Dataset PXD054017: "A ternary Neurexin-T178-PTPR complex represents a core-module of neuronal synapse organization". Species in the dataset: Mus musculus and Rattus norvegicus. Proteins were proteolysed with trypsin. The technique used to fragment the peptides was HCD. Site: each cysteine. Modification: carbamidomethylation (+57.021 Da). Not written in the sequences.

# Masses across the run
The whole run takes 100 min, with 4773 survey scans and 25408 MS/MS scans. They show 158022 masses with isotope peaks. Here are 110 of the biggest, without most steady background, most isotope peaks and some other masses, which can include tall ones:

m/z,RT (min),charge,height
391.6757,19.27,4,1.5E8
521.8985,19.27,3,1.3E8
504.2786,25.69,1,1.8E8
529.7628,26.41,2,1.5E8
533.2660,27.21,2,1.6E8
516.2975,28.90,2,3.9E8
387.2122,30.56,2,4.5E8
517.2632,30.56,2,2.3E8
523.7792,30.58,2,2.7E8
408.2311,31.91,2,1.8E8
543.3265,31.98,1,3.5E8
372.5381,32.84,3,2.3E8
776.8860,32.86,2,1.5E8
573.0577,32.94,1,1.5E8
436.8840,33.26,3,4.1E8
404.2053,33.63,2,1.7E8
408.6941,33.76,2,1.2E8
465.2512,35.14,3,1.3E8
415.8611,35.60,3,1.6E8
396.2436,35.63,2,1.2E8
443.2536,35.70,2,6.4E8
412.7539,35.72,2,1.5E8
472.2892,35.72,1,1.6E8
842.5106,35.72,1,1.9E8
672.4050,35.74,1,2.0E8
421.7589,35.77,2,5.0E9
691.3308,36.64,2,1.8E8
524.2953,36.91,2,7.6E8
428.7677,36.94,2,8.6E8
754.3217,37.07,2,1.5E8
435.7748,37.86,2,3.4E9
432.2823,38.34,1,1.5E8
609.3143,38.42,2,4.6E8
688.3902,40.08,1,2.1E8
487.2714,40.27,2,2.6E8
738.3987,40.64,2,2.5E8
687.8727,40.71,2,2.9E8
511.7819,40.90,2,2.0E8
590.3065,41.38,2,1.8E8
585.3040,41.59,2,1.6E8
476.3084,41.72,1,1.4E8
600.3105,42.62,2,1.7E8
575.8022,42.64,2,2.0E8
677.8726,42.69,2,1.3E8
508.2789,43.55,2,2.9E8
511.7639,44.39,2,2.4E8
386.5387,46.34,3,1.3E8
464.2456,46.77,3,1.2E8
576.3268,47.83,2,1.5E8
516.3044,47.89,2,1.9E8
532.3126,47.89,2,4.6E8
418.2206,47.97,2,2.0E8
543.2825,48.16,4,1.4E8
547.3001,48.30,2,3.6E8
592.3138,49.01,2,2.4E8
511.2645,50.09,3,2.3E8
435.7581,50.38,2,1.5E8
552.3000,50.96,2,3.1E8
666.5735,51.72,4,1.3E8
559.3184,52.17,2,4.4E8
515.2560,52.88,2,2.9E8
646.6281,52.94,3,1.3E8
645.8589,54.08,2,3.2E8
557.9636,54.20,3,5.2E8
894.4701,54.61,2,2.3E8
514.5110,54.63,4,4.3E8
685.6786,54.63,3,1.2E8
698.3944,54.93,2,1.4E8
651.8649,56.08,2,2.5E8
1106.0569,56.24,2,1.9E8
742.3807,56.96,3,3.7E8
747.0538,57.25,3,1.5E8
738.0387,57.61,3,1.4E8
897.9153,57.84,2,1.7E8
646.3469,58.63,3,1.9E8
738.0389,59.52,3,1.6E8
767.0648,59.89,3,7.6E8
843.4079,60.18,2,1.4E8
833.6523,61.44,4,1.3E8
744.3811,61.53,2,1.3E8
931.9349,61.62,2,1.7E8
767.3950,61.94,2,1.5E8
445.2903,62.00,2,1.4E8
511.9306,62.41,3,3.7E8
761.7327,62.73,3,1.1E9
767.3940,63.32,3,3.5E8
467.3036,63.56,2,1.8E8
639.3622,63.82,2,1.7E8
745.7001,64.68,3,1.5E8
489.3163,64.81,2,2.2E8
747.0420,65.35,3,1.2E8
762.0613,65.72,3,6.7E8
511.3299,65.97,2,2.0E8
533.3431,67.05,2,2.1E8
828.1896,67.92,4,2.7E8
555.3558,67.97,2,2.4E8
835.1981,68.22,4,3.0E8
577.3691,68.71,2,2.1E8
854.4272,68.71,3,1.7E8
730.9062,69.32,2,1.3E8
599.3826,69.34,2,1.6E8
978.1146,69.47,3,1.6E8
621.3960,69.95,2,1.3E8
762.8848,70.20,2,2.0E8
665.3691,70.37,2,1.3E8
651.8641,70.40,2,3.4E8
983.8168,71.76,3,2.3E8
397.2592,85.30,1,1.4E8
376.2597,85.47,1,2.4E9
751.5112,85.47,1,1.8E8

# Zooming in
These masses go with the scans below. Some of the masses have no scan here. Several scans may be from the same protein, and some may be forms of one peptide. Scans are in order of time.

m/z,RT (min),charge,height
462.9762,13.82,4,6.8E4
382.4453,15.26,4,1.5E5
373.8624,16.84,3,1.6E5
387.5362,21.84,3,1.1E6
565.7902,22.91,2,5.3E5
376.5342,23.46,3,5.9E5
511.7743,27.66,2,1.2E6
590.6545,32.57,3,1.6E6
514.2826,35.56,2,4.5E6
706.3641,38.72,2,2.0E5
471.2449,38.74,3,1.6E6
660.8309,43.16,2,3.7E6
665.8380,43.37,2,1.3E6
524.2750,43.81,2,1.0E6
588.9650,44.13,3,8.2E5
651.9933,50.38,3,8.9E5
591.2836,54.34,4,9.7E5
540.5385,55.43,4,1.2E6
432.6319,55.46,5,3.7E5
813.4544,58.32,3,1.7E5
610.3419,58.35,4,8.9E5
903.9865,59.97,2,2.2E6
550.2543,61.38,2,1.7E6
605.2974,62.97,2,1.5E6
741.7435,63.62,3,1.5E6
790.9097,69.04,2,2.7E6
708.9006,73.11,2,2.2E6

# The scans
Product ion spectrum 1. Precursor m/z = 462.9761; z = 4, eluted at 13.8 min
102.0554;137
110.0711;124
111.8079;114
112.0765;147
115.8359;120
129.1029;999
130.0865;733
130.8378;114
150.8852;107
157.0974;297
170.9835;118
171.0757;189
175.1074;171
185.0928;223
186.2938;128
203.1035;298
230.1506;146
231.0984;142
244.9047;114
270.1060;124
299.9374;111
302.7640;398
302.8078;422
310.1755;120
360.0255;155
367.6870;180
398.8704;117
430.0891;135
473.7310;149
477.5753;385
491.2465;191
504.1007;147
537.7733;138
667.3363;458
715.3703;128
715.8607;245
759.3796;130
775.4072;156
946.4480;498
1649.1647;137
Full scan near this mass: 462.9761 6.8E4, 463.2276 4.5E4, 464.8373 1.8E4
Top candidate: TTESPSATKPDDKEQSK (99%)
Protein: Microtubule-associated protein 6 (Map6, Q63560, Rattus norvegicus)
Fragment assignments: E immonium = 102.0554, y(1)-H2O = 129.1029, y(1)-NH3 = 130.0865, a(2) = 175.1074, b(2)-H2O = 185.0928, b(2) = 203.1035, int. TK = 230.1506, int. TE = 231.0984, y(5)++ = 310.1755, y(6)++ = 367.6870, y(8)++ = 473.7310, y(13)+++ = 477.5753, y(4) = 491.2465, y(9)++ = 537.7733, y(12)++ = 667.3363, y(13)++ = 715.8607, y(14)++ = 759.3796, y(8) = 946.4480

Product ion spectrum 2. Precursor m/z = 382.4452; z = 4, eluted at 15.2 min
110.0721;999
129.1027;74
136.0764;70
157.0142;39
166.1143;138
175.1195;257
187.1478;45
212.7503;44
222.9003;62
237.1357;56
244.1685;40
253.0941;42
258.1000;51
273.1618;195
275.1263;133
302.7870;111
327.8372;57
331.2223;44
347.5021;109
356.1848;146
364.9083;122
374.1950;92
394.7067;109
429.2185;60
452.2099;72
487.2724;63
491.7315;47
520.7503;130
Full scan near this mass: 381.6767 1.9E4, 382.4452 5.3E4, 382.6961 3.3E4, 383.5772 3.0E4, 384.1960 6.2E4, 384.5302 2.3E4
Top candidate: HHVLHDQDVDRR (99%)
Protein: 2-oxoglutarate dehydrogenase-like, mitochondrial (Ogdhl, D3ZQD3, Rattus norvegicus)
Fragment assignments: H immonium = 110.0721, y(2)++ = 166.1143, y(1) = 175.1195, int. HV = 237.1357, int. HD = 253.0941, y(4)++ = 273.1618, b(2) = 275.1263, y(2) = 331.2223, y(8)+++ = 347.5021, b(3)-H2O = 356.1848, b(3) = 374.1950, y(6)++ = 394.7067, y(3)-NH3 = 429.2185, b(4) = 487.2724, b(8)++ = 491.7315, y(8)++ = 520.7503

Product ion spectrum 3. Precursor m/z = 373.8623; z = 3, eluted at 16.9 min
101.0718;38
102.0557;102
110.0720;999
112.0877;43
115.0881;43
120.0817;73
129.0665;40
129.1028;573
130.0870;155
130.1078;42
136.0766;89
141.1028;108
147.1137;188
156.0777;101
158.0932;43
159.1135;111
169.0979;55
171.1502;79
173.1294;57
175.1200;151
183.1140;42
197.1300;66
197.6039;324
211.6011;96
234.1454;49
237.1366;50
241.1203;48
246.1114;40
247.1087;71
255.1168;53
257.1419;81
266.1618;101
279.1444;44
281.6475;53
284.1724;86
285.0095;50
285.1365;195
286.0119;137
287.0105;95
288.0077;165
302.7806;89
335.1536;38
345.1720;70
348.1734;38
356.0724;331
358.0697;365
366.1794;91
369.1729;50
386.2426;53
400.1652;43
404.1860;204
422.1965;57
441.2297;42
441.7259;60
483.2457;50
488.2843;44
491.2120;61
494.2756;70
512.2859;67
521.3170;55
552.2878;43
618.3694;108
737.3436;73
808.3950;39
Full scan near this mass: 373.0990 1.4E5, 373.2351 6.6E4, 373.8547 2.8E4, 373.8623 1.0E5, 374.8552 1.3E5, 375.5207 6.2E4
Top candidate: HFHSVEVHK (99%)
Protein: Protein Aster-A (Gramd1a, Q3KR56, Rattus norvegicus)
Fragment assignments: E immonium = 102.0557, H immonium = 110.0720, F immonium = 120.0817, y(1)-H2O = 129.1028, y(1)-NH3 = 130.0870, y(1)-H2O 13C = 130.1078, y(1) = 147.1137, b(3)++ = 211.6011, b(4)-H2O++ = 246.1114, b(4)++ = 255.1168, a(2) = 257.1419, y(2)-H2O = 266.1618, y(2) = 284.1724, b(2) = 285.1365, int. EVH = 366.1794, b(6)++ = 369.1729, b(3)-H2O = 404.1860, b(3) = 422.1965, y(8)-NH3++ = 483.2457, b(4)-H2O = 491.2120, y(4)-H2O = 494.2756, y(4) = 512.2859, b(6) = 737.3436

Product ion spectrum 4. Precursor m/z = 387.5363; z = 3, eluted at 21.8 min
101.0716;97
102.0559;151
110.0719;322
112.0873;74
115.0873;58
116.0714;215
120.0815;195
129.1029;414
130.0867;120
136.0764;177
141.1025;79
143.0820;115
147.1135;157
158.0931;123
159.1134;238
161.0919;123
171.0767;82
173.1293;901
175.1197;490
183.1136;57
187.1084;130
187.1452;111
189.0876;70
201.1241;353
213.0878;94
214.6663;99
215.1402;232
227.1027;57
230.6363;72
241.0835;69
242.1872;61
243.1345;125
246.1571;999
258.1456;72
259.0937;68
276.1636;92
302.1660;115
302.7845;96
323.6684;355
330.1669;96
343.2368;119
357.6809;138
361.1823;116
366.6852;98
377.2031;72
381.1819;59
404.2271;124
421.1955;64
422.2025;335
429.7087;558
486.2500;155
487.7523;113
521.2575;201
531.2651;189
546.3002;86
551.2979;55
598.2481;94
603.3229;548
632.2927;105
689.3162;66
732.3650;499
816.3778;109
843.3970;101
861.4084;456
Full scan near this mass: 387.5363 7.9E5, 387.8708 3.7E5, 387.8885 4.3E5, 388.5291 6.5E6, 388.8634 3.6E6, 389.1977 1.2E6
Top candidate: VSLEEGGKDAR (99%)
Protein: Protein Aster-A (Gramd1a, Q3KR56, Rattus norvegicus)
Fragment assignments: E immonium = 102.0559, R-NH3 immonium = 112.0873, y(1)-NH3 = 158.0931, a(2) = 159.1134, y(1) = 175.1197, b(2) = 187.1084, y(2) = 246.1571, y(6)++ = 302.1660, int. SLE = 330.1669, y(7)-H2O++ = 357.6809, y(3) = 361.1823, y(7)++ = 366.6852, y(8)-H2O++ = 422.2025, y(9)++ = 487.7523, y(10)++ = 531.2651, y(5) = 546.3002, y(6) = 603.3229, y(7) = 732.3650, y(8)-H2O = 843.3970, y(8) = 861.4084

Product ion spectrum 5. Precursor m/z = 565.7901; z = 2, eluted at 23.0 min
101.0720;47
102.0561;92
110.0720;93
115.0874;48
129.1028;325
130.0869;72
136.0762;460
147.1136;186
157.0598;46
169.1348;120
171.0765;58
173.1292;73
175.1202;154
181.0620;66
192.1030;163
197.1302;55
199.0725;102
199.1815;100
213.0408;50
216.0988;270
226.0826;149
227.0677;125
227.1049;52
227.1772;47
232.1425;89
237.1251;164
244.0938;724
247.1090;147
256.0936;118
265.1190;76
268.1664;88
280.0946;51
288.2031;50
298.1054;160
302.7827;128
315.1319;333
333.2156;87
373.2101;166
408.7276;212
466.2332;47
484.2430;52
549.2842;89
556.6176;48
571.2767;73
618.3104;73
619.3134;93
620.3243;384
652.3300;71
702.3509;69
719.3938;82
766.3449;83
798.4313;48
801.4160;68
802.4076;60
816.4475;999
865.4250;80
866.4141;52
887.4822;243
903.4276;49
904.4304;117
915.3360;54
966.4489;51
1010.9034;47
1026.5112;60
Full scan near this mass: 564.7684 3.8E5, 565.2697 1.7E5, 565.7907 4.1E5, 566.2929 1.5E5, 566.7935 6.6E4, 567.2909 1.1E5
Top candidate: NEAPVASESVK (99%)
Protein: Microtubule-associated protein 6 (Map6, Q63560, Rattus norvegicus)
Fragment assignments: E immonium = 102.0561, y(1)-H2O = 129.1028, y(1)-NH3 = 130.0869, y(1) = 147.1136, int. PV-CO = 169.1348, int. PV = 197.1302, a(2) = 216.0988, b(2)-H2O = 226.0826, b(2)-NH3 = 227.0677, b(2) = 244.0938, int. APV = 268.1664, b(3)-NH3 = 298.1054, b(3) = 315.1319, y(3) = 333.2156, y(8)++ = 408.7276, int. PVASE = 484.2430, y(5) = 549.2842, int. PVASES = 571.2767, y(6) = 620.3243, y(7) = 719.3938, y(8)-H2O = 798.4313, y(8) = 816.4475, y(9) = 887.4822, b(10)-H2O = 966.4489

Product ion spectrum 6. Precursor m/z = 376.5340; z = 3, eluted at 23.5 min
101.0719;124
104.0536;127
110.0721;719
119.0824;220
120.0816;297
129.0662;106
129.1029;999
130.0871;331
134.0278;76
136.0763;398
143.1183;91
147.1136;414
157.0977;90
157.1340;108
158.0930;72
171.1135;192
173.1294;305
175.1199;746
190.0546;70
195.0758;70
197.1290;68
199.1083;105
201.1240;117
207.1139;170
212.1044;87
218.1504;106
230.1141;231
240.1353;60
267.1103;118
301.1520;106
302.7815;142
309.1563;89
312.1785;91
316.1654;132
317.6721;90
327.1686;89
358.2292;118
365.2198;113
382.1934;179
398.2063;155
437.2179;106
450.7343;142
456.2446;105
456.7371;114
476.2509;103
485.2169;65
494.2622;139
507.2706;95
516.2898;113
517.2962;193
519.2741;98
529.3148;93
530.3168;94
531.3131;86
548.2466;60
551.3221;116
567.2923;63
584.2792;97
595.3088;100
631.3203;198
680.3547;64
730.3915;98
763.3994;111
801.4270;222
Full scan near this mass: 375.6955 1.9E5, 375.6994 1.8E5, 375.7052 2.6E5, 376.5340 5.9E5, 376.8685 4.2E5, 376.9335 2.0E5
Top candidate: PTQAVHEFAK (99%)
Protein: a variant or close relative of Ephrin type-A receptor 5 (Epha5, P54757, Rattus norvegicus)
Fragment assignments: Q immonium = 101.0719, H immonium = 110.0721, F immonium = 120.0816, y(1)-H2O = 129.1029, y(1)-NH3 = 130.0871, y(1) = 147.1136, a(2) = 171.1135, b(2) = 199.1083, y(2)-NH3 = 201.1240, y(2) = 218.1504, int. TQA = 301.1520, b(3)-H2O = 309.1563, y(5)++ = 316.1654, b(6)++ = 317.6721, b(3) = 327.1686, y(3) = 365.2198, b(7)++ = 382.1934, b(4) = 398.2063, int. AVHE = 437.2179, y(8)-H2O++ = 456.2446, y(8)-NH3++ = 456.7371, y(4)-H2O = 476.2509, int. HEFA = 485.2169, y(4) = 494.2622, y(5) = 631.3203, y(6) = 730.3915, y(7) = 801.4270

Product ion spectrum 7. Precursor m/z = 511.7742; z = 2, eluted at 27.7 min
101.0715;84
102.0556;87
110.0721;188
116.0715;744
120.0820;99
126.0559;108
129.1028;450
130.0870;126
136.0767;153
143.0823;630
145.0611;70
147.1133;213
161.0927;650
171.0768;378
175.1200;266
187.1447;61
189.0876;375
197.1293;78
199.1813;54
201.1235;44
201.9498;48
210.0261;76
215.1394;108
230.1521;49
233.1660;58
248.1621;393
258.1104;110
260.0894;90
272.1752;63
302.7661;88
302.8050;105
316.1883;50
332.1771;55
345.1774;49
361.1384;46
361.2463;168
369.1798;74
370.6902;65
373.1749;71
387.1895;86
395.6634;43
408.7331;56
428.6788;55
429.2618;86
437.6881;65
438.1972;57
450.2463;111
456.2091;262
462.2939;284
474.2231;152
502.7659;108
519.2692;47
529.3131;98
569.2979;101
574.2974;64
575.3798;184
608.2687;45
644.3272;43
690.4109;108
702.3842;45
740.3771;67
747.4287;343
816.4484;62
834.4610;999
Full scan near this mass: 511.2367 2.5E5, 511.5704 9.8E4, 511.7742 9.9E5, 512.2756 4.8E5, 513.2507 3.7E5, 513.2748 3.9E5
Top candidate: STSGDITITK (99%)
Protein: Protocadherin gamma a2 (Pcdhga2, A0A9K3Y704, Rattus norvegicus)
Fragment assignments: y(1)-H2O = 129.1028, y(1)-NH3 = 130.0870, int. SG = 145.0611, y(1) = 147.1133, a(2) = 161.0927, b(2)-H2O = 171.0768, int. IT-CO = 187.1447, b(2) = 189.0876, int. IT-H2O = 197.1293, int. IT = 215.1394, y(2)-H2O = 230.1521, y(2) = 248.1621, b(3)-H2O = 258.1104, int. SGD = 260.0894, int. TIT = 316.1883, int. TSGD = 361.1384, y(3) = 361.2463, int. SGDI = 373.1749, int. GDIT = 387.1895, y(8)-H2O++ = 408.7331, y(4) = 462.2939, precursor-H2O++ = 502.7659, y(5) = 575.3798, y(6) = 690.4109, y(7) = 747.4287, y(8)-H2O = 816.4484, y(8) = 834.4610

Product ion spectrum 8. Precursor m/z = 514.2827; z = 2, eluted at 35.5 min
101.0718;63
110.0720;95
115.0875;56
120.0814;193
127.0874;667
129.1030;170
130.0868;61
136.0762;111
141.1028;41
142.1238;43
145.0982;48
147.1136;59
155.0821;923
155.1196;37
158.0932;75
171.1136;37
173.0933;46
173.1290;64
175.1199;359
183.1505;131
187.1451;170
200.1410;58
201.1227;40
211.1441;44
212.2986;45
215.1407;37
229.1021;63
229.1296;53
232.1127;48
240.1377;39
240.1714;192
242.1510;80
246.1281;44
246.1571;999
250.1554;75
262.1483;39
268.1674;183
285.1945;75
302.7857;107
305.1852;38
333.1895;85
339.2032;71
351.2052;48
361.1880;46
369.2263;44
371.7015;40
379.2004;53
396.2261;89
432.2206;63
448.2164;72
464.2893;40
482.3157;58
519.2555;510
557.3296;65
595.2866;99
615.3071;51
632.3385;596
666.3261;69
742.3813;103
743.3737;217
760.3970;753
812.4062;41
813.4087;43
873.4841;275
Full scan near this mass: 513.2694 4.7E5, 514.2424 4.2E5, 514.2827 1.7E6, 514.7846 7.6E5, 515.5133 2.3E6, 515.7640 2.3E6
Top candidate: GPIQLSADAR (99%)
Protein: Microtubule-associated protein 6 (Map6, Q63560, Rattus norvegicus)
Fragment assignments: Q immonium = 101.0718, a(2) = 127.0874, b(2) = 155.0821, y(1)-NH3 = 158.0932, int. LS-CO = 173.1290, y(1) = 175.1199, int. PI-CO = 183.1505, int. LS = 201.1227, int. PI = 211.1441, y(2)-NH3 = 229.1296, a(3) = 240.1714, int. IQ = 242.1510, y(2) = 246.1571, b(3)-H2O = 250.1554, b(3) = 268.1674, int. PIQ = 339.2032, y(3) = 361.1880, y(7)-H2O++ = 371.7015, b(4)-NH3 = 379.2004, b(4) = 396.2261, y(4) = 432.2206, y(5) = 519.2555, y(6)-NH3 = 615.3071, y(6) = 632.3385, y(7)-H2O = 742.3813, y(7)-NH3 = 743.3737, y(7) = 760.3970, y(8) = 873.4841

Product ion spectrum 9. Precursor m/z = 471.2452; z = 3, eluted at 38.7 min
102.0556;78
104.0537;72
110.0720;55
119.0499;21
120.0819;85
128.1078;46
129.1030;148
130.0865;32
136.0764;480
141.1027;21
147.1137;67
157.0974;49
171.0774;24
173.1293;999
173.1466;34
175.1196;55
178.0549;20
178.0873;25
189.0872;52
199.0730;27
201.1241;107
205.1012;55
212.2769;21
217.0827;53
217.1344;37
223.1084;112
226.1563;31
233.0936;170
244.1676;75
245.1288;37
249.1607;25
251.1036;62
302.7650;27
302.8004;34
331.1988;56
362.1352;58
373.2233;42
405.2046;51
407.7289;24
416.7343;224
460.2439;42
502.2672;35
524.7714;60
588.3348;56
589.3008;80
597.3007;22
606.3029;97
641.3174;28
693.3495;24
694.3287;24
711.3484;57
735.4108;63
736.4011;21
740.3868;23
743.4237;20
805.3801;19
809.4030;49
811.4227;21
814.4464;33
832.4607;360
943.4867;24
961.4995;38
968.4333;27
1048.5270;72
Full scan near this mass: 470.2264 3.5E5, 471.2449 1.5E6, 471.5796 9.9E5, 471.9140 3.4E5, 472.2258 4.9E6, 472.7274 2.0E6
Top candidate: SLYSEPFKESPK (99%)
Protein: Microtubule-associated protein 6 (Map6, Q63560, Rattus norvegicus)
Fragment assignments: E immonium = 102.0556, F immonium = 120.0819, y(1)-H2O = 129.1030, y(1)-NH3 = 130.0865, Y immonium = 136.0764, y(1) = 147.1137, y(3)-H2O++ = 157.0974, a(2) = 173.1293, int. SE-CO = 189.0872, int. SE-H2O = 199.0730, b(2) = 201.1241, int. SE = 217.0827, int. PF-CO = 217.1344, int. YS-CO = 223.1084, y(2)-H2O = 226.1563, int. YS-H2O = 233.0936, y(2) = 244.1676, int. PF = 245.1288, int. YS = 251.1036, y(3) = 331.1988, int. PFK = 373.2233, y(7)-H2O++ = 407.7289, y(7)++ = 416.7343, y(4) = 460.2439, int. EPFK = 502.2672, y(9)++ = 524.7714, y(5) = 588.3348, int. PFKES = 589.3008, y(10)-H2O++ = 597.3007, y(10)++ = 606.3029, y(6) = 735.4108, y(7)-H2O = 814.4464, y(7) = 832.4607, y(8)-H2O = 943.4867, y(8) = 961.4995, y(9) = 1048.5270

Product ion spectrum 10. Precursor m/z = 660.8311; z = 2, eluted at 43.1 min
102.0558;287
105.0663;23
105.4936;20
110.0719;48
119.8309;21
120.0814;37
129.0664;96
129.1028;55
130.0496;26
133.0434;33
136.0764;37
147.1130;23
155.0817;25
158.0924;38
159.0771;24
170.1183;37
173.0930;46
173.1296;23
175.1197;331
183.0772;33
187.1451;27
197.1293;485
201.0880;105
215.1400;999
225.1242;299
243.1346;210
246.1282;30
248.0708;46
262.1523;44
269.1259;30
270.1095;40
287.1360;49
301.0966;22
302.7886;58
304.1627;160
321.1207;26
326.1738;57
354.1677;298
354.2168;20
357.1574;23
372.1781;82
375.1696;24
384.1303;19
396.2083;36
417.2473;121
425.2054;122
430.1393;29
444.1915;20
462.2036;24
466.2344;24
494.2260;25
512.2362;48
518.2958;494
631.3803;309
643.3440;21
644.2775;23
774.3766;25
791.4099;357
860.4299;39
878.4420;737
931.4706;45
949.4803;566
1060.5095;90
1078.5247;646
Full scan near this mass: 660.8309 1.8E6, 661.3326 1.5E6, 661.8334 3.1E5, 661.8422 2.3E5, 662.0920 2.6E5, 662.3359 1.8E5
Top candidate: EIEASCITIER (99%)
Protein: Ephrin type-A receptor 5 (Epha5, P54757, Rattus norvegicus)
Fragment assignments: a(1) = 102.0558, C(cam) immonium = 133.0434, y(1)-NH3 = 158.0924, int. AS = 159.0771, int. EA-CO = 173.0930, y(1) = 175.1197, int. EA-H2O = 183.0772, int. EA = 201.0880, a(2) = 215.1400, b(2)-H2O = 225.1242, b(2) = 243.1346, int. SC = 248.0708, y(2)-NH3 = 287.1360, y(2) = 304.1627, b(3)-H2O = 354.1677, int. CIT-H2O = 357.1574, b(3) = 372.1781, int. CIT = 375.1696, y(6)++ = 396.2083, y(3) = 417.2473, b(4)-H2O = 425.2054, int. SCIT = 462.2036, y(8)-H2O++ = 466.2344, b(5)-H2O = 512.2362, y(4) = 518.2958, y(5) = 631.3803, y(6) = 791.4099, y(7)-H2O = 860.4299, y(7) = 878.4420, y(8)-H2O = 931.4706, y(8) = 949.4803, y(9)-H2O = 1060.5095, y(9) = 1078.5247

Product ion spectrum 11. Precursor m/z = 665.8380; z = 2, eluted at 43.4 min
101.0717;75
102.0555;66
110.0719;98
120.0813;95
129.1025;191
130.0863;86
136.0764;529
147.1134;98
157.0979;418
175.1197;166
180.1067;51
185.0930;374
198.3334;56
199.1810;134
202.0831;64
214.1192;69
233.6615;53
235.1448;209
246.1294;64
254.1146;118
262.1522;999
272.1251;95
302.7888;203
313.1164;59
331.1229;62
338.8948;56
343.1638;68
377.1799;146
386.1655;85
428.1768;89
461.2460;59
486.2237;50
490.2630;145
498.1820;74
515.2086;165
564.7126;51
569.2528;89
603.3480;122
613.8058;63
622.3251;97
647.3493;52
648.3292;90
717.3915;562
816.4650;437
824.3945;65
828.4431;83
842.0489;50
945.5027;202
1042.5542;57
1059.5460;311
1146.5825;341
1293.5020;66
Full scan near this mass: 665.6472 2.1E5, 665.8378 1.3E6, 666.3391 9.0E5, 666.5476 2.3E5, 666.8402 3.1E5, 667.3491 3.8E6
Top candidate: SPSNEVNLLDSR (99%)
Protein: Ephrin type-A receptor 5 (Epha5, P54757, Rattus norvegicus)
Fragment assignments: E immonium = 102.0555, a(2) = 157.0979, y(1) = 175.1197, b(2) = 185.0930, int. SN = 202.0831, int. VN = 214.1192, b(3)-H2O = 254.1146, y(2) = 262.1522, b(3) = 272.1251, int. NEV = 343.1638, y(3) = 377.1799, b(4) = 386.1655, int. PSNE = 428.1768, y(4) = 490.2630, b(5)-NH3 = 498.1820, b(5) = 515.2086, y(5) = 603.3480, y(11)-NH3++ = 613.8058, y(11)++ = 622.3251, y(6) = 717.3915, y(7) = 816.4650, y(8) = 945.5027, y(9) = 1059.5460, y(10) = 1146.5825

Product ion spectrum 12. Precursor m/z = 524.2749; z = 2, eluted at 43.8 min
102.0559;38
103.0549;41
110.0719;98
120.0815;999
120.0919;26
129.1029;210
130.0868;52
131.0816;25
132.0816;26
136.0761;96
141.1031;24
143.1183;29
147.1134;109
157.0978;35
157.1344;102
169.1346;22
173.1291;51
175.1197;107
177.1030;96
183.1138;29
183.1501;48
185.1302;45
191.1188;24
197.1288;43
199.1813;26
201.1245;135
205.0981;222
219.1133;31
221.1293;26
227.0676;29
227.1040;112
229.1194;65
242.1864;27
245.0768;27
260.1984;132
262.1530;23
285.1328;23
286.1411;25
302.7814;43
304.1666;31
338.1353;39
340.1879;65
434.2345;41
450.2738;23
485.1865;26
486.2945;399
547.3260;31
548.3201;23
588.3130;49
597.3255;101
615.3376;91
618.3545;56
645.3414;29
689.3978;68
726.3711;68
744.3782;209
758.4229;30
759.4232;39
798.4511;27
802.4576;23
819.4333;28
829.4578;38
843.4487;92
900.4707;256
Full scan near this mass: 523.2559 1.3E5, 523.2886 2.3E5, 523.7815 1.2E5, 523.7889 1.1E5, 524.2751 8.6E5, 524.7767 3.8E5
Top candidate: FGVEEPELK (99%)
Protein: Protocadherin gamma a2 (Pcdhga2, A0A9K3Y704, Rattus norvegicus)
Fragment assignments: E immonium = 102.0559, F immonium = 120.0815, y(1)-H2O = 129.1029, y(1)-NH3 = 130.0868, y(1) = 147.1134, int. GV = 157.0978, a(2) = 177.1030, int. VE-CO = 201.1245, b(2) = 205.0981, int. EP = 227.1040, int. VE = 229.1194, y(2)-H2O = 242.1864, y(2) = 260.1984, int. GVE = 286.1411, b(3) = 304.1666, int. PEL = 340.1879, int. EEPE = 485.1865, y(4) = 486.2945, y(5)-H2O = 597.3255, y(5) = 615.3376, y(6)-H2O = 726.3711, y(6) = 744.3782, y(7) = 843.4487, y(8) = 900.4707

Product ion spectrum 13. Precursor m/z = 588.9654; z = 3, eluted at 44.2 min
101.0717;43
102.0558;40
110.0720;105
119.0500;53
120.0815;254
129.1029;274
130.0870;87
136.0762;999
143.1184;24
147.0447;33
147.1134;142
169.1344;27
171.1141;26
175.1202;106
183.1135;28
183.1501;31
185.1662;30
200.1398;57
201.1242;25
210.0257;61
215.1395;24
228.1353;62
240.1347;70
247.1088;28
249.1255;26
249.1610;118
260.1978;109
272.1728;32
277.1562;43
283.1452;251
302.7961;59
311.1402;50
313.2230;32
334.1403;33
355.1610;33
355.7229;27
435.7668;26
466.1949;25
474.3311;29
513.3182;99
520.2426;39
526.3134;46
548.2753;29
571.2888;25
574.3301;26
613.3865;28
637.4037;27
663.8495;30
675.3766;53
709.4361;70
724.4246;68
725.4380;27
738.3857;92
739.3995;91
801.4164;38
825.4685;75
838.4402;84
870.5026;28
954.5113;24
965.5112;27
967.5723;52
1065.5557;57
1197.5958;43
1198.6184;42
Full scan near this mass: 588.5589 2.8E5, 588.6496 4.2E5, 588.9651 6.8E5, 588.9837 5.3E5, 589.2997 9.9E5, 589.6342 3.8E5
Top candidate: YFEKDQETSYTIIK (99%)
Protein: Ephrin type-A receptor 5 (Epha5, P54757, Rattus norvegicus)
Fragment assignments: Q immonium = 101.0717, E immonium = 102.0558, F immonium = 120.0815, y(1)-H2O = 129.1029, y(1)-NH3 = 130.0870, Y immonium = 136.0762, y(1) = 147.1134, int. TI = 215.1395, y(2) = 260.1978, a(2) = 283.1452, b(2) = 311.1402, y(4) = 474.3311, int. FEKD = 520.2426, y(5) = 637.4037, y(6) = 724.4246, y(13)++ = 801.4164, y(7) = 825.4685, y(8) = 954.5113, y(9)-NH3 = 1065.5557, y(10) = 1197.5958

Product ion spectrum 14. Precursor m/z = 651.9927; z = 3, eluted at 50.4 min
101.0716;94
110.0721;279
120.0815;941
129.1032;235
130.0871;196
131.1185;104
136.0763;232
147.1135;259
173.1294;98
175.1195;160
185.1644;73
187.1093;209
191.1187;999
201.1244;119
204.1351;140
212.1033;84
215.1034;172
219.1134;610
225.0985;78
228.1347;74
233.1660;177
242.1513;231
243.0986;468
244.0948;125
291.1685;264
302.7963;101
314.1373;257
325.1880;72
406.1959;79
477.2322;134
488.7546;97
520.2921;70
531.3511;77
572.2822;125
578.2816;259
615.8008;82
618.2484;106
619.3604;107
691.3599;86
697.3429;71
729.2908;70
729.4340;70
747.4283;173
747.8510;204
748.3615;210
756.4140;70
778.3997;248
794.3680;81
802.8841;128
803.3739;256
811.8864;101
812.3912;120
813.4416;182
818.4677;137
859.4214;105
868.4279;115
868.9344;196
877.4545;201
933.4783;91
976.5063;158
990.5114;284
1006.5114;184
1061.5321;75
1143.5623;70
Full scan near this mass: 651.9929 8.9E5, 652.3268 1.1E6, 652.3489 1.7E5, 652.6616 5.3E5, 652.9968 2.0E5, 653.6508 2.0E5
Top candidate: AFLQTYSHEVSLTADSGK (99%)
Protein: Protocadherin gamma a2 (Pcdhga2, A0A9K3Y704, Rattus norvegicus)
Fragment assignments: Q immonium = 101.0716, H immonium = 110.0721, F immonium = 120.0815, y(1)-H2O = 129.1032, y(1)-NH3 = 130.0871, Y immonium = 136.0763, y(1) = 147.1135, int. SL-CO = 173.1294, y(2)-NH3 = 187.1093, a(2) = 191.1187, int. SL = 201.1244, y(2) = 204.1351, b(2) = 219.1134, int. SH = 225.0985, int. LQ = 242.1513, y(3) = 291.1685, y(4) = 406.1959, y(5) = 477.2322, y(11)++ = 572.2822, y(6) = 578.2816, y(12)++ = 615.8008, y(7) = 691.3599, y(13)++ = 697.3429, y(14)++ = 747.8510, y(8) = 778.3997, b(7)-NH3 = 794.3680, y(15)-H2O++ = 802.8841, y(15)-NH3++ = 803.3739, y(15)++ = 811.8864, y(15)++ 13C = 812.3912, y(16)-H2O++ = 859.4214, y(16)++ = 868.4279, y(16)++ 13C = 868.9344, y(9) = 877.4545, y(10) = 1006.5114, y(11) = 1143.5623

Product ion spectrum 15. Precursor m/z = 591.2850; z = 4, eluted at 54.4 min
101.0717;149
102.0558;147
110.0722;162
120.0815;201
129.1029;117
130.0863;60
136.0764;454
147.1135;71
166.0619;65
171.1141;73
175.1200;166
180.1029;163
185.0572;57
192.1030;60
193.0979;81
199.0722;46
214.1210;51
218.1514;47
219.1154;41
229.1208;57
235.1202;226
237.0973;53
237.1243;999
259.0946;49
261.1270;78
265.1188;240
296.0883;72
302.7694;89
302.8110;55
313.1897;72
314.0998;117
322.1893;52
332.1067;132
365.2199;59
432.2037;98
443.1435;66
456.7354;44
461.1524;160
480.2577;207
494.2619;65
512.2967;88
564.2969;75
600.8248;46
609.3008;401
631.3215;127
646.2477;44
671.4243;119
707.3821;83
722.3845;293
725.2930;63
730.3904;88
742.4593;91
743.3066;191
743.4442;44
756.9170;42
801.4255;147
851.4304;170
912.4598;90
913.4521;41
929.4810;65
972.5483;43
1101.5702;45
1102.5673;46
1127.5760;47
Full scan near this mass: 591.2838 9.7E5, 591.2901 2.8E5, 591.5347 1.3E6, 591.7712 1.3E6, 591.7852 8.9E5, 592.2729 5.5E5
Against scan 6, this peptide measures about 1234.53 Da heavier. Shared peaks include scan 6's y(1), y(2), y(3), y(4), y(5), y(6) and y(7).
Top candidate: TYIDPHTYEDPTQAVHEFAK (99%)
Protein: a variant or close relative of Ephrin type-A receptor 5 (Epha5, P54757, Rattus norvegicus)
Fragment assignments: Q immonium = 101.0717, E immonium = 102.0558, H immonium = 110.0722, F immonium = 120.0815, y(1)-H2O = 129.1029, y(1)-NH3 = 130.0863, Y immonium = 136.0764, y(1) = 147.1135, y(2) = 218.1514, a(2) = 237.1243, b(2) = 265.1188, y(3) = 365.2199, y(8)-NH3++ = 456.7354, y(4) = 494.2619, y(10)++ = 564.2969, y(5) = 631.3215, y(6) = 730.3904, y(7) = 801.4255, y(8)-NH3 = 912.4598, y(8) = 929.4810, y(10) = 1127.5760

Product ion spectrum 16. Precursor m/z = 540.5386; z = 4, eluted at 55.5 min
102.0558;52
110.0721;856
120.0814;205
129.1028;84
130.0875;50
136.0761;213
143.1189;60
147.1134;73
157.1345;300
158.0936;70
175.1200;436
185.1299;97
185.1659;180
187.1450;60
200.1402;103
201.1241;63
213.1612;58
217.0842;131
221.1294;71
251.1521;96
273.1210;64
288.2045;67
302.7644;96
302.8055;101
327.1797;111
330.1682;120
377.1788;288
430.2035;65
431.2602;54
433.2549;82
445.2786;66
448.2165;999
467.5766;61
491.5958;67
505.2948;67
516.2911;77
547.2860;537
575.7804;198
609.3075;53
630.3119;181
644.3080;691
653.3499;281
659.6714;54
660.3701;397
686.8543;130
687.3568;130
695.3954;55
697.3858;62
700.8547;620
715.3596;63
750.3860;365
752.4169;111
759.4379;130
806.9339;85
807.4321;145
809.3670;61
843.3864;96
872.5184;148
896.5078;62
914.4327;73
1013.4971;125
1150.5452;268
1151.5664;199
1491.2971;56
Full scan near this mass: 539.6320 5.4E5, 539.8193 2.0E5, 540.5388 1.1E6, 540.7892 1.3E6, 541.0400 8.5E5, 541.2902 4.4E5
Top candidate: ALDREEEAVHHLVLVASDR (99%)
Protein: Protocadherin gamma a2 (Pcdhga2, A0A9K3Y704, Rattus norvegicus)
Fragment assignments: E immonium = 102.0558, H immonium = 110.0721, a(2) = 157.1345, y(1)-NH3 = 158.0936, y(1) = 175.1200, b(2) = 185.1299, int. LV-CO = 185.1659, int. LV = 213.1612, int. HL = 251.1521, y(2)-NH3 = 273.1210, y(3) = 377.1788, y(4)-H2O = 430.2035, y(4) = 448.2165, b(12)+++ = 467.5766, y(9)++ = 505.2948, y(5) = 547.2860, b(10)++ = 575.7804, b(11)++ = 644.3080, y(6) = 660.3701, b(12)++ = 700.8547, b(13)++ = 750.3860, y(7) = 759.4379, b(14)++ = 806.9339, b(14)++ 13C = 807.4321, b(7) = 843.3864, y(8) = 872.5184, b(8) = 914.4327, b(9) = 1013.4971, b(10) = 1150.5452

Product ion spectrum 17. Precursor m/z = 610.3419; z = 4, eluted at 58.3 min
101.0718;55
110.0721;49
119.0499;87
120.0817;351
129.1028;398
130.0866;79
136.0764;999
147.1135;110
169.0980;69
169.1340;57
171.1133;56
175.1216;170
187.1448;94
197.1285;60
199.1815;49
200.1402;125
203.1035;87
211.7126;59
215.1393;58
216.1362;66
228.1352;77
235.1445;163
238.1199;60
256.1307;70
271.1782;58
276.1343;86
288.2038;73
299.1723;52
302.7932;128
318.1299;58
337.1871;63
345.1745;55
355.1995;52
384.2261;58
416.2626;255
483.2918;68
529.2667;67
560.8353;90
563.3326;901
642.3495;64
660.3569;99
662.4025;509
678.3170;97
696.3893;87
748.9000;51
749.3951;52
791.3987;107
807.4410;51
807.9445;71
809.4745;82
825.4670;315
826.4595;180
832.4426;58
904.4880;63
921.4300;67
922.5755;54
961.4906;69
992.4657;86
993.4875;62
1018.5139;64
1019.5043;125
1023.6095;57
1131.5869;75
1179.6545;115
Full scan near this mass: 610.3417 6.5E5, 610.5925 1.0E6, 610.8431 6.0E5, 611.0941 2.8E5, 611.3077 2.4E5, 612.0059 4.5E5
Top candidate: SKETTITAEGLKPASVYVFQIR (99%)
Protein: Ephrin type-A receptor 5 (Epha5, P54757, Rattus norvegicus)
Fragment assignments: Q immonium = 101.0718, F immonium = 120.0817, Y immonium = 136.0764, int. PA = 169.0980, int. GL = 171.1133, y(1) = 175.1216, int. TI-CO = 187.1448, int. TI-H2O = 197.1285, int. TT = 203.1035, int. TI = 215.1393, b(2) = 216.1362, int. PAS-H2O = 238.1199, int. PAS = 256.1307, y(2)-NH3 = 271.1782, int. FQ = 276.1343, y(2) = 288.2038, b(3) = 345.1745, int. PASV = 355.1995, int. KPAS = 384.2261, y(3) = 416.2626, b(5)-H2O = 529.2667, y(4) = 563.3326, b(6)-H2O = 642.3495, b(6) = 660.3569, y(5) = 662.4025, b(15)-H2O++ = 748.9000, b(15)-NH3++ = 749.3951, b(16)++ = 807.4410, b(16)++ 13C = 807.9445, y(6) = 825.4670, b(8) = 832.4426, b(9) = 961.4906, b(10) = 1018.5139, b(11) = 1131.5869, y(10) = 1179.6545

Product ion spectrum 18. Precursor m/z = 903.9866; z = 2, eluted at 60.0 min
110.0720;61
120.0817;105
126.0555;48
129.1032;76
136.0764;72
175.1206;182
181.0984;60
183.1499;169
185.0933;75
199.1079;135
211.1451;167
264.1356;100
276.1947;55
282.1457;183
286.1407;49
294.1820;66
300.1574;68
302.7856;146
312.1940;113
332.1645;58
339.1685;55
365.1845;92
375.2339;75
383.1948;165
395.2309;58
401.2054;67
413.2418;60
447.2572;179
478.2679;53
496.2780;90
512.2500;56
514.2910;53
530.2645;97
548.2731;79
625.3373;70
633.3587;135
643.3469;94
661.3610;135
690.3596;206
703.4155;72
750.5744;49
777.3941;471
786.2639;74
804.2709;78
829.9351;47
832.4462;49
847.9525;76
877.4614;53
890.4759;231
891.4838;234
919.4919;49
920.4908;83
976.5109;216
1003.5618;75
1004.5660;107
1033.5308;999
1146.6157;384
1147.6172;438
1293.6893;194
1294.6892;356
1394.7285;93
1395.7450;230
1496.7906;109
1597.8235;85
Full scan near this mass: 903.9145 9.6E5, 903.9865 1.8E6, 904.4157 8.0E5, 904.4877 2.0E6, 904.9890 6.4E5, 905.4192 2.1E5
Top candidate: LPTTTFIGGSENTLSLR (99%)
Protein: 2-oxoglutarate dehydrogenase-like, mitochondrial (Ogdhl, D3ZQD3, Rattus norvegicus)
Fragment assignments: F immonium = 120.0817, y(1) = 175.1206, a(2) = 183.1499, b(2) = 211.1451, int. PTT-H2O = 282.1457, b(3)-H2O = 294.1820, int. PTT = 300.1574, b(3) = 312.1940, y(3) = 375.2339, b(4)-H2O = 395.2309, int. PTTT = 401.2054, b(4) = 413.2418, b(5)-H2O = 496.2780, b(5) = 514.2910, int. PTTTF = 548.2731, b(6)-H2O = 643.3469, b(6) = 661.3610, y(6) = 703.4155, y(7) = 832.4462, y(8) = 919.4919, y(9) = 976.5109, y(10) = 1033.5308, y(11) = 1146.6157, y(11) 13C = 1147.6172, y(12) = 1293.6893, y(13) = 1394.7285

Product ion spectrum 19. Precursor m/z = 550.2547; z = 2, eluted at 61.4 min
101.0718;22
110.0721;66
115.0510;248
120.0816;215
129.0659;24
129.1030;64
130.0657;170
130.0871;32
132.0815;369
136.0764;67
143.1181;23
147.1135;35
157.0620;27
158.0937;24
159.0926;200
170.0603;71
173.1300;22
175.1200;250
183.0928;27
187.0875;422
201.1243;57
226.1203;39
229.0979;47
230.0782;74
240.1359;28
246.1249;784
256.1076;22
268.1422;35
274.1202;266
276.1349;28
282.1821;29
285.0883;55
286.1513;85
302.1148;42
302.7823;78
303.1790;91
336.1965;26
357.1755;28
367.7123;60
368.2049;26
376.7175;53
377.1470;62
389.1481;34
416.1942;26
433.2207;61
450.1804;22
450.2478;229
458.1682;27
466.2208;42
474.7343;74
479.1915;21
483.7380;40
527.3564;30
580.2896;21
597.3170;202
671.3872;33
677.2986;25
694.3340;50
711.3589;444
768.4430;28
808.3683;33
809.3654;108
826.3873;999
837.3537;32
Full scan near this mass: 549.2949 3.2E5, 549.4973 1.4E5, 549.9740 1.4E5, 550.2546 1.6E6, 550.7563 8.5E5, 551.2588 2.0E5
Top candidate: SWDNFFQR (99%)
Protein: 2-oxoglutarate dehydrogenase-like, mitochondrial (Ogdhl, D3ZQD3, Rattus norvegicus)
Fragment assignments: Q immonium = 101.0718, F immonium = 120.0816, y(1)-NH3 = 158.0937, W immonium = 159.0926, y(1) = 175.1200, int. DN = 230.0782, a(2) = 246.1249, b(2)-H2O = 256.1076, b(2) = 274.1202, int. FQ = 276.1349, y(2)-NH3 = 286.1513, int. WD = 302.1148, y(2) = 303.1790, int. DNF = 377.1470, b(3) = 389.1481, y(3)-NH3 = 433.2207, y(3) = 450.2478, y(4)-NH3 = 580.2896, y(4) = 597.3170, y(5)-NH3 = 694.3340, y(5) = 711.3589, y(6)-NH3 = 809.3654, y(6) = 826.3873

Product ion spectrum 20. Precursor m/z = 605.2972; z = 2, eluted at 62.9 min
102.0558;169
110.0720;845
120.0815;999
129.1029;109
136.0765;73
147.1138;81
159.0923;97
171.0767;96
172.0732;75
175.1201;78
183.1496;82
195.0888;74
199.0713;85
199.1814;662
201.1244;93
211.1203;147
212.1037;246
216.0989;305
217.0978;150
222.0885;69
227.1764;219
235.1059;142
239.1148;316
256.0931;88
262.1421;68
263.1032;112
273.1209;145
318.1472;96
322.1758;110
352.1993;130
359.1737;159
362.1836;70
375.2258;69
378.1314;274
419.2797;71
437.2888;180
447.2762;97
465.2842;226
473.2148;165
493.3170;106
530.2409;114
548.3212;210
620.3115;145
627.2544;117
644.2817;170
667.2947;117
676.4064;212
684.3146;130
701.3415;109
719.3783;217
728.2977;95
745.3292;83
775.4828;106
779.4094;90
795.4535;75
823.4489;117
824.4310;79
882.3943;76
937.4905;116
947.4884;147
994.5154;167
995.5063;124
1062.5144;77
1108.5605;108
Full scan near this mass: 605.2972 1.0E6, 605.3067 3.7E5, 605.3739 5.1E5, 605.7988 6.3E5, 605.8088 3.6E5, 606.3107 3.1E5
Top candidate: FDDIVNMLDK (99%)
Protein: Ephrin type-A receptor 5 (Epha5, P54757, Rattus norvegicus)
Fragment assignments: F immonium = 120.0815, y(1)-H2O = 129.1029, y(1) = 147.1138, a(2) = 235.1059, y(2) = 262.1421, b(2) = 263.1032, int. NML = 359.1737, y(3) = 375.2258, b(3) = 378.1314, y(5) = 620.3115, y(6) = 719.3783, y(8) = 947.4884, y(9) = 1062.5144

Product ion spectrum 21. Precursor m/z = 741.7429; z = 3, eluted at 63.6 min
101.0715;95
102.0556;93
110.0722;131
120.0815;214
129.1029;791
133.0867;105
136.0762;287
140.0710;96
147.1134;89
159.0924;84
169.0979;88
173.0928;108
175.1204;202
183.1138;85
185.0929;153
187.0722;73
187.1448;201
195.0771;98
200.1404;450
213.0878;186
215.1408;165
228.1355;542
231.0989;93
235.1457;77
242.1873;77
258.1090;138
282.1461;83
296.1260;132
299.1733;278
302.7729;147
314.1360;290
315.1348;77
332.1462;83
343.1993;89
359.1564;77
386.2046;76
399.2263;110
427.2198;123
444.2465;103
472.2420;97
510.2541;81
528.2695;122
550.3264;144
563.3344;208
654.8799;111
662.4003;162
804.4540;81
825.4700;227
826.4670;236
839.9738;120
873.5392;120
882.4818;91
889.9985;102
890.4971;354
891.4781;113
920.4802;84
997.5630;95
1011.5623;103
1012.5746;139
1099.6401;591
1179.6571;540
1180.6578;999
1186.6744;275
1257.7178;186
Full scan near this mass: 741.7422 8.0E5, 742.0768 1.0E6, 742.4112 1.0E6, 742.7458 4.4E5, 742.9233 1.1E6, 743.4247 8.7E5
Relative to scan 17, the neutral mass is about 215.13 Da lighter. The peaks in common include scan 17's y(1), y(4), y(5), y(6) and y(10).
Top candidate: ETTITAEGLKPASVYVFQIR (90%)
Protein: Ephrin type-A receptor 5 (Epha5, P54757, Rattus norvegicus)
Fragment assignments: Q immonium = 101.0715, a(1) = 102.0556, F immonium = 120.0815, Y immonium = 136.0762, y(1) = 175.1204, b(2)-H2O = 213.0878, b(2) = 231.0989, int. AEG = 258.1090, b(3)-H2O = 314.1360, b(3) = 332.1462, int. TAEG = 359.1564, b(4)-H2O = 427.2198, b(5)-H2O = 528.2695, y(4) = 563.3344, y(5) = 662.4003, y(6) = 825.4700, y(6) 13C = 826.4670, y(16)++ = 889.9985, y(8) = 1011.5623, y(10) = 1179.6571

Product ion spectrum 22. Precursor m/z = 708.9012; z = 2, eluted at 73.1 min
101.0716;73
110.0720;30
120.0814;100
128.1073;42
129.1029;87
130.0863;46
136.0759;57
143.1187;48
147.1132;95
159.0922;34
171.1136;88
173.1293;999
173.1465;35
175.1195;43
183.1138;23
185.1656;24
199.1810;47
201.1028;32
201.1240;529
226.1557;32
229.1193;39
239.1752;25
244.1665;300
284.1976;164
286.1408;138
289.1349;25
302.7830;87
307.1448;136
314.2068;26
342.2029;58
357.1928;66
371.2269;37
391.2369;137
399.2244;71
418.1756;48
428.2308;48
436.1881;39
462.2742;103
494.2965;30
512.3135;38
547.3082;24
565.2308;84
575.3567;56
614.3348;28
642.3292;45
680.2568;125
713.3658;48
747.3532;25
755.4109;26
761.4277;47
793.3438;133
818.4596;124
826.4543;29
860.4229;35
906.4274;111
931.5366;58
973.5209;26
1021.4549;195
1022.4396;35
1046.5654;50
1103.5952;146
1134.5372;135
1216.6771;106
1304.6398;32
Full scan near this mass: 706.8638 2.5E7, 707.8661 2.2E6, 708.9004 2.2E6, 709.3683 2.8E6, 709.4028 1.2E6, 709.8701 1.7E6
Top candidate: TVLGDLGWIAFPK (99%)
Protein: Ephrin type-A receptor 5 (Epha5, P54757, Rattus norvegicus)
Fragment assignments: F immonium = 120.0814, y(1)-H2O = 129.1029, y(1)-NH3 = 130.0863, y(1) = 147.1132, W immonium = 159.0922, a(2) = 173.1293, b(2)-H2O = 183.1138, b(2) = 201.1240, y(2)-H2O = 226.1557, int. DL = 229.1193, y(2) = 244.1665, int. LGD = 286.1408, b(3) = 314.2068, int. LGW = 357.1928, b(4) = 371.2269, y(3) = 391.2369, int. LGDL = 399.2244, int. GWIA = 428.2308, y(4) = 462.2742, y(5) = 575.3567, y(6) = 761.4277, y(7) = 818.4596, y(8) = 931.5366, y(9) = 1046.5654, y(10) = 1103.5952, y(11) = 1216.6771
Probable second peptide in the scan: LGILDLLDEECK, 2+, precursor 709.37. Ions: b(2) = 171.1136, b(3) = 284.1976, y(2) = 307.1448, y(3) = 436.1881, y(4) = 565.2308, y(5) = 680.2568, y(6) = 793.3438, y(7) = 906.4274, y(8) = 1021.4549, y(9) = 1134.5372, y(11) = 1304.6398

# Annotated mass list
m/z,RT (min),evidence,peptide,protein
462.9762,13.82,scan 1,TTESPSATKPDDKEQSK,Map6
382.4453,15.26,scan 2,HHVLHDQDVDRR,Ogdhl
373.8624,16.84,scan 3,HFHSVEVHK,Gramd1a
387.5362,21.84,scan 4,VSLEEGGKDAR,Gramd1a
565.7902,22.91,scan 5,NEAPVASESVK,Map6
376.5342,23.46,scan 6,PTQAVHEFAK,a variant or close relative of Epha5
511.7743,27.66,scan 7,STSGDITITK,Pcdhga2
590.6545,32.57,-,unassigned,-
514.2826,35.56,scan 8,GPIQLSADAR,Map6
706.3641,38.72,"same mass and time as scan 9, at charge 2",SLYSEPFKESPK,Map6
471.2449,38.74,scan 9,SLYSEPFKESPK,Map6
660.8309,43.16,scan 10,EIEASCITIER,Epha5
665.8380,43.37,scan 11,SPSNEVNLLDSR,Epha5
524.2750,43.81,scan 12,FGVEEPELK,Pcdhga2
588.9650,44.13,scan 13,YFEKDQETSYTIIK,Epha5
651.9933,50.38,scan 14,AFLQTYSHEVSLTADSGK,Pcdhga2
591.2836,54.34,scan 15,TYIDPHTYEDPTQAVHEFAK,a variant or close relative of Epha5
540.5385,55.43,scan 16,ALDREEEAVHHLVLVASDR,Pcdhga2
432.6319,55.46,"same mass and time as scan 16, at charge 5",ALDREEEAVHHLVLVASDR,Pcdhga2
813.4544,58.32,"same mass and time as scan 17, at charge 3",SKETTITAEGLKPASVYVFQIR,Epha5
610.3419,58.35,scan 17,SKETTITAEGLKPASVYVFQIR,Epha5
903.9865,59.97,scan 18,LPTTTFIGGSENTLSLR,Ogdhl
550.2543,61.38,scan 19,SWDNFFQR,Ogdhl
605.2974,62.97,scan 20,FDDIVNMLDK,Epha5
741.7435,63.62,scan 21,ETTITAEGLKPASVYVFQIR,Epha5
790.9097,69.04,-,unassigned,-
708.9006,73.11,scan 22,TVLGDLGWIAFPK,Epha5

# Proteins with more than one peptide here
- Scans 1, 5, 8 and 9: 4 peptides of Microtubule-associated protein 6 (Map6, Q63560, Rattus norvegicus). These scans cover residues 202-211, 537-548, 587-603 and 802-812 of its 952 residues.
- Scans 2, 18 and 19: 3 peptides of 2-oxoglutarate dehydrogenase-like, mitochondrial (Ogdhl, D3ZQD3, Rattus norvegicus). These scans cover residues 69-76, 175-191 and 674-685 of its 1010 residues.
- Scans 3 and 4: 2 peptides of Protein Aster-A (Gramd1a, Q3KR56, Rattus norvegicus). These scans cover residues 539-549 and 671-679 of its 723 residues.
- Scans 6, 10, 11, 13, 15, 17, 20, 21 and 22: 9 peptides of Ephrin type-A receptor 5 (Epha5, P54757, Rattus norvegicus) or of its close relatives.
- Scans 7, 12, 14 and 16: 4 peptides of Protocadherin gamma a2 (Pcdhga2, A0A9K3Y704, Rattus norvegicus). These scans cover residues 133-141, 199-217, 296-305 and 748-765 of its 931 residues.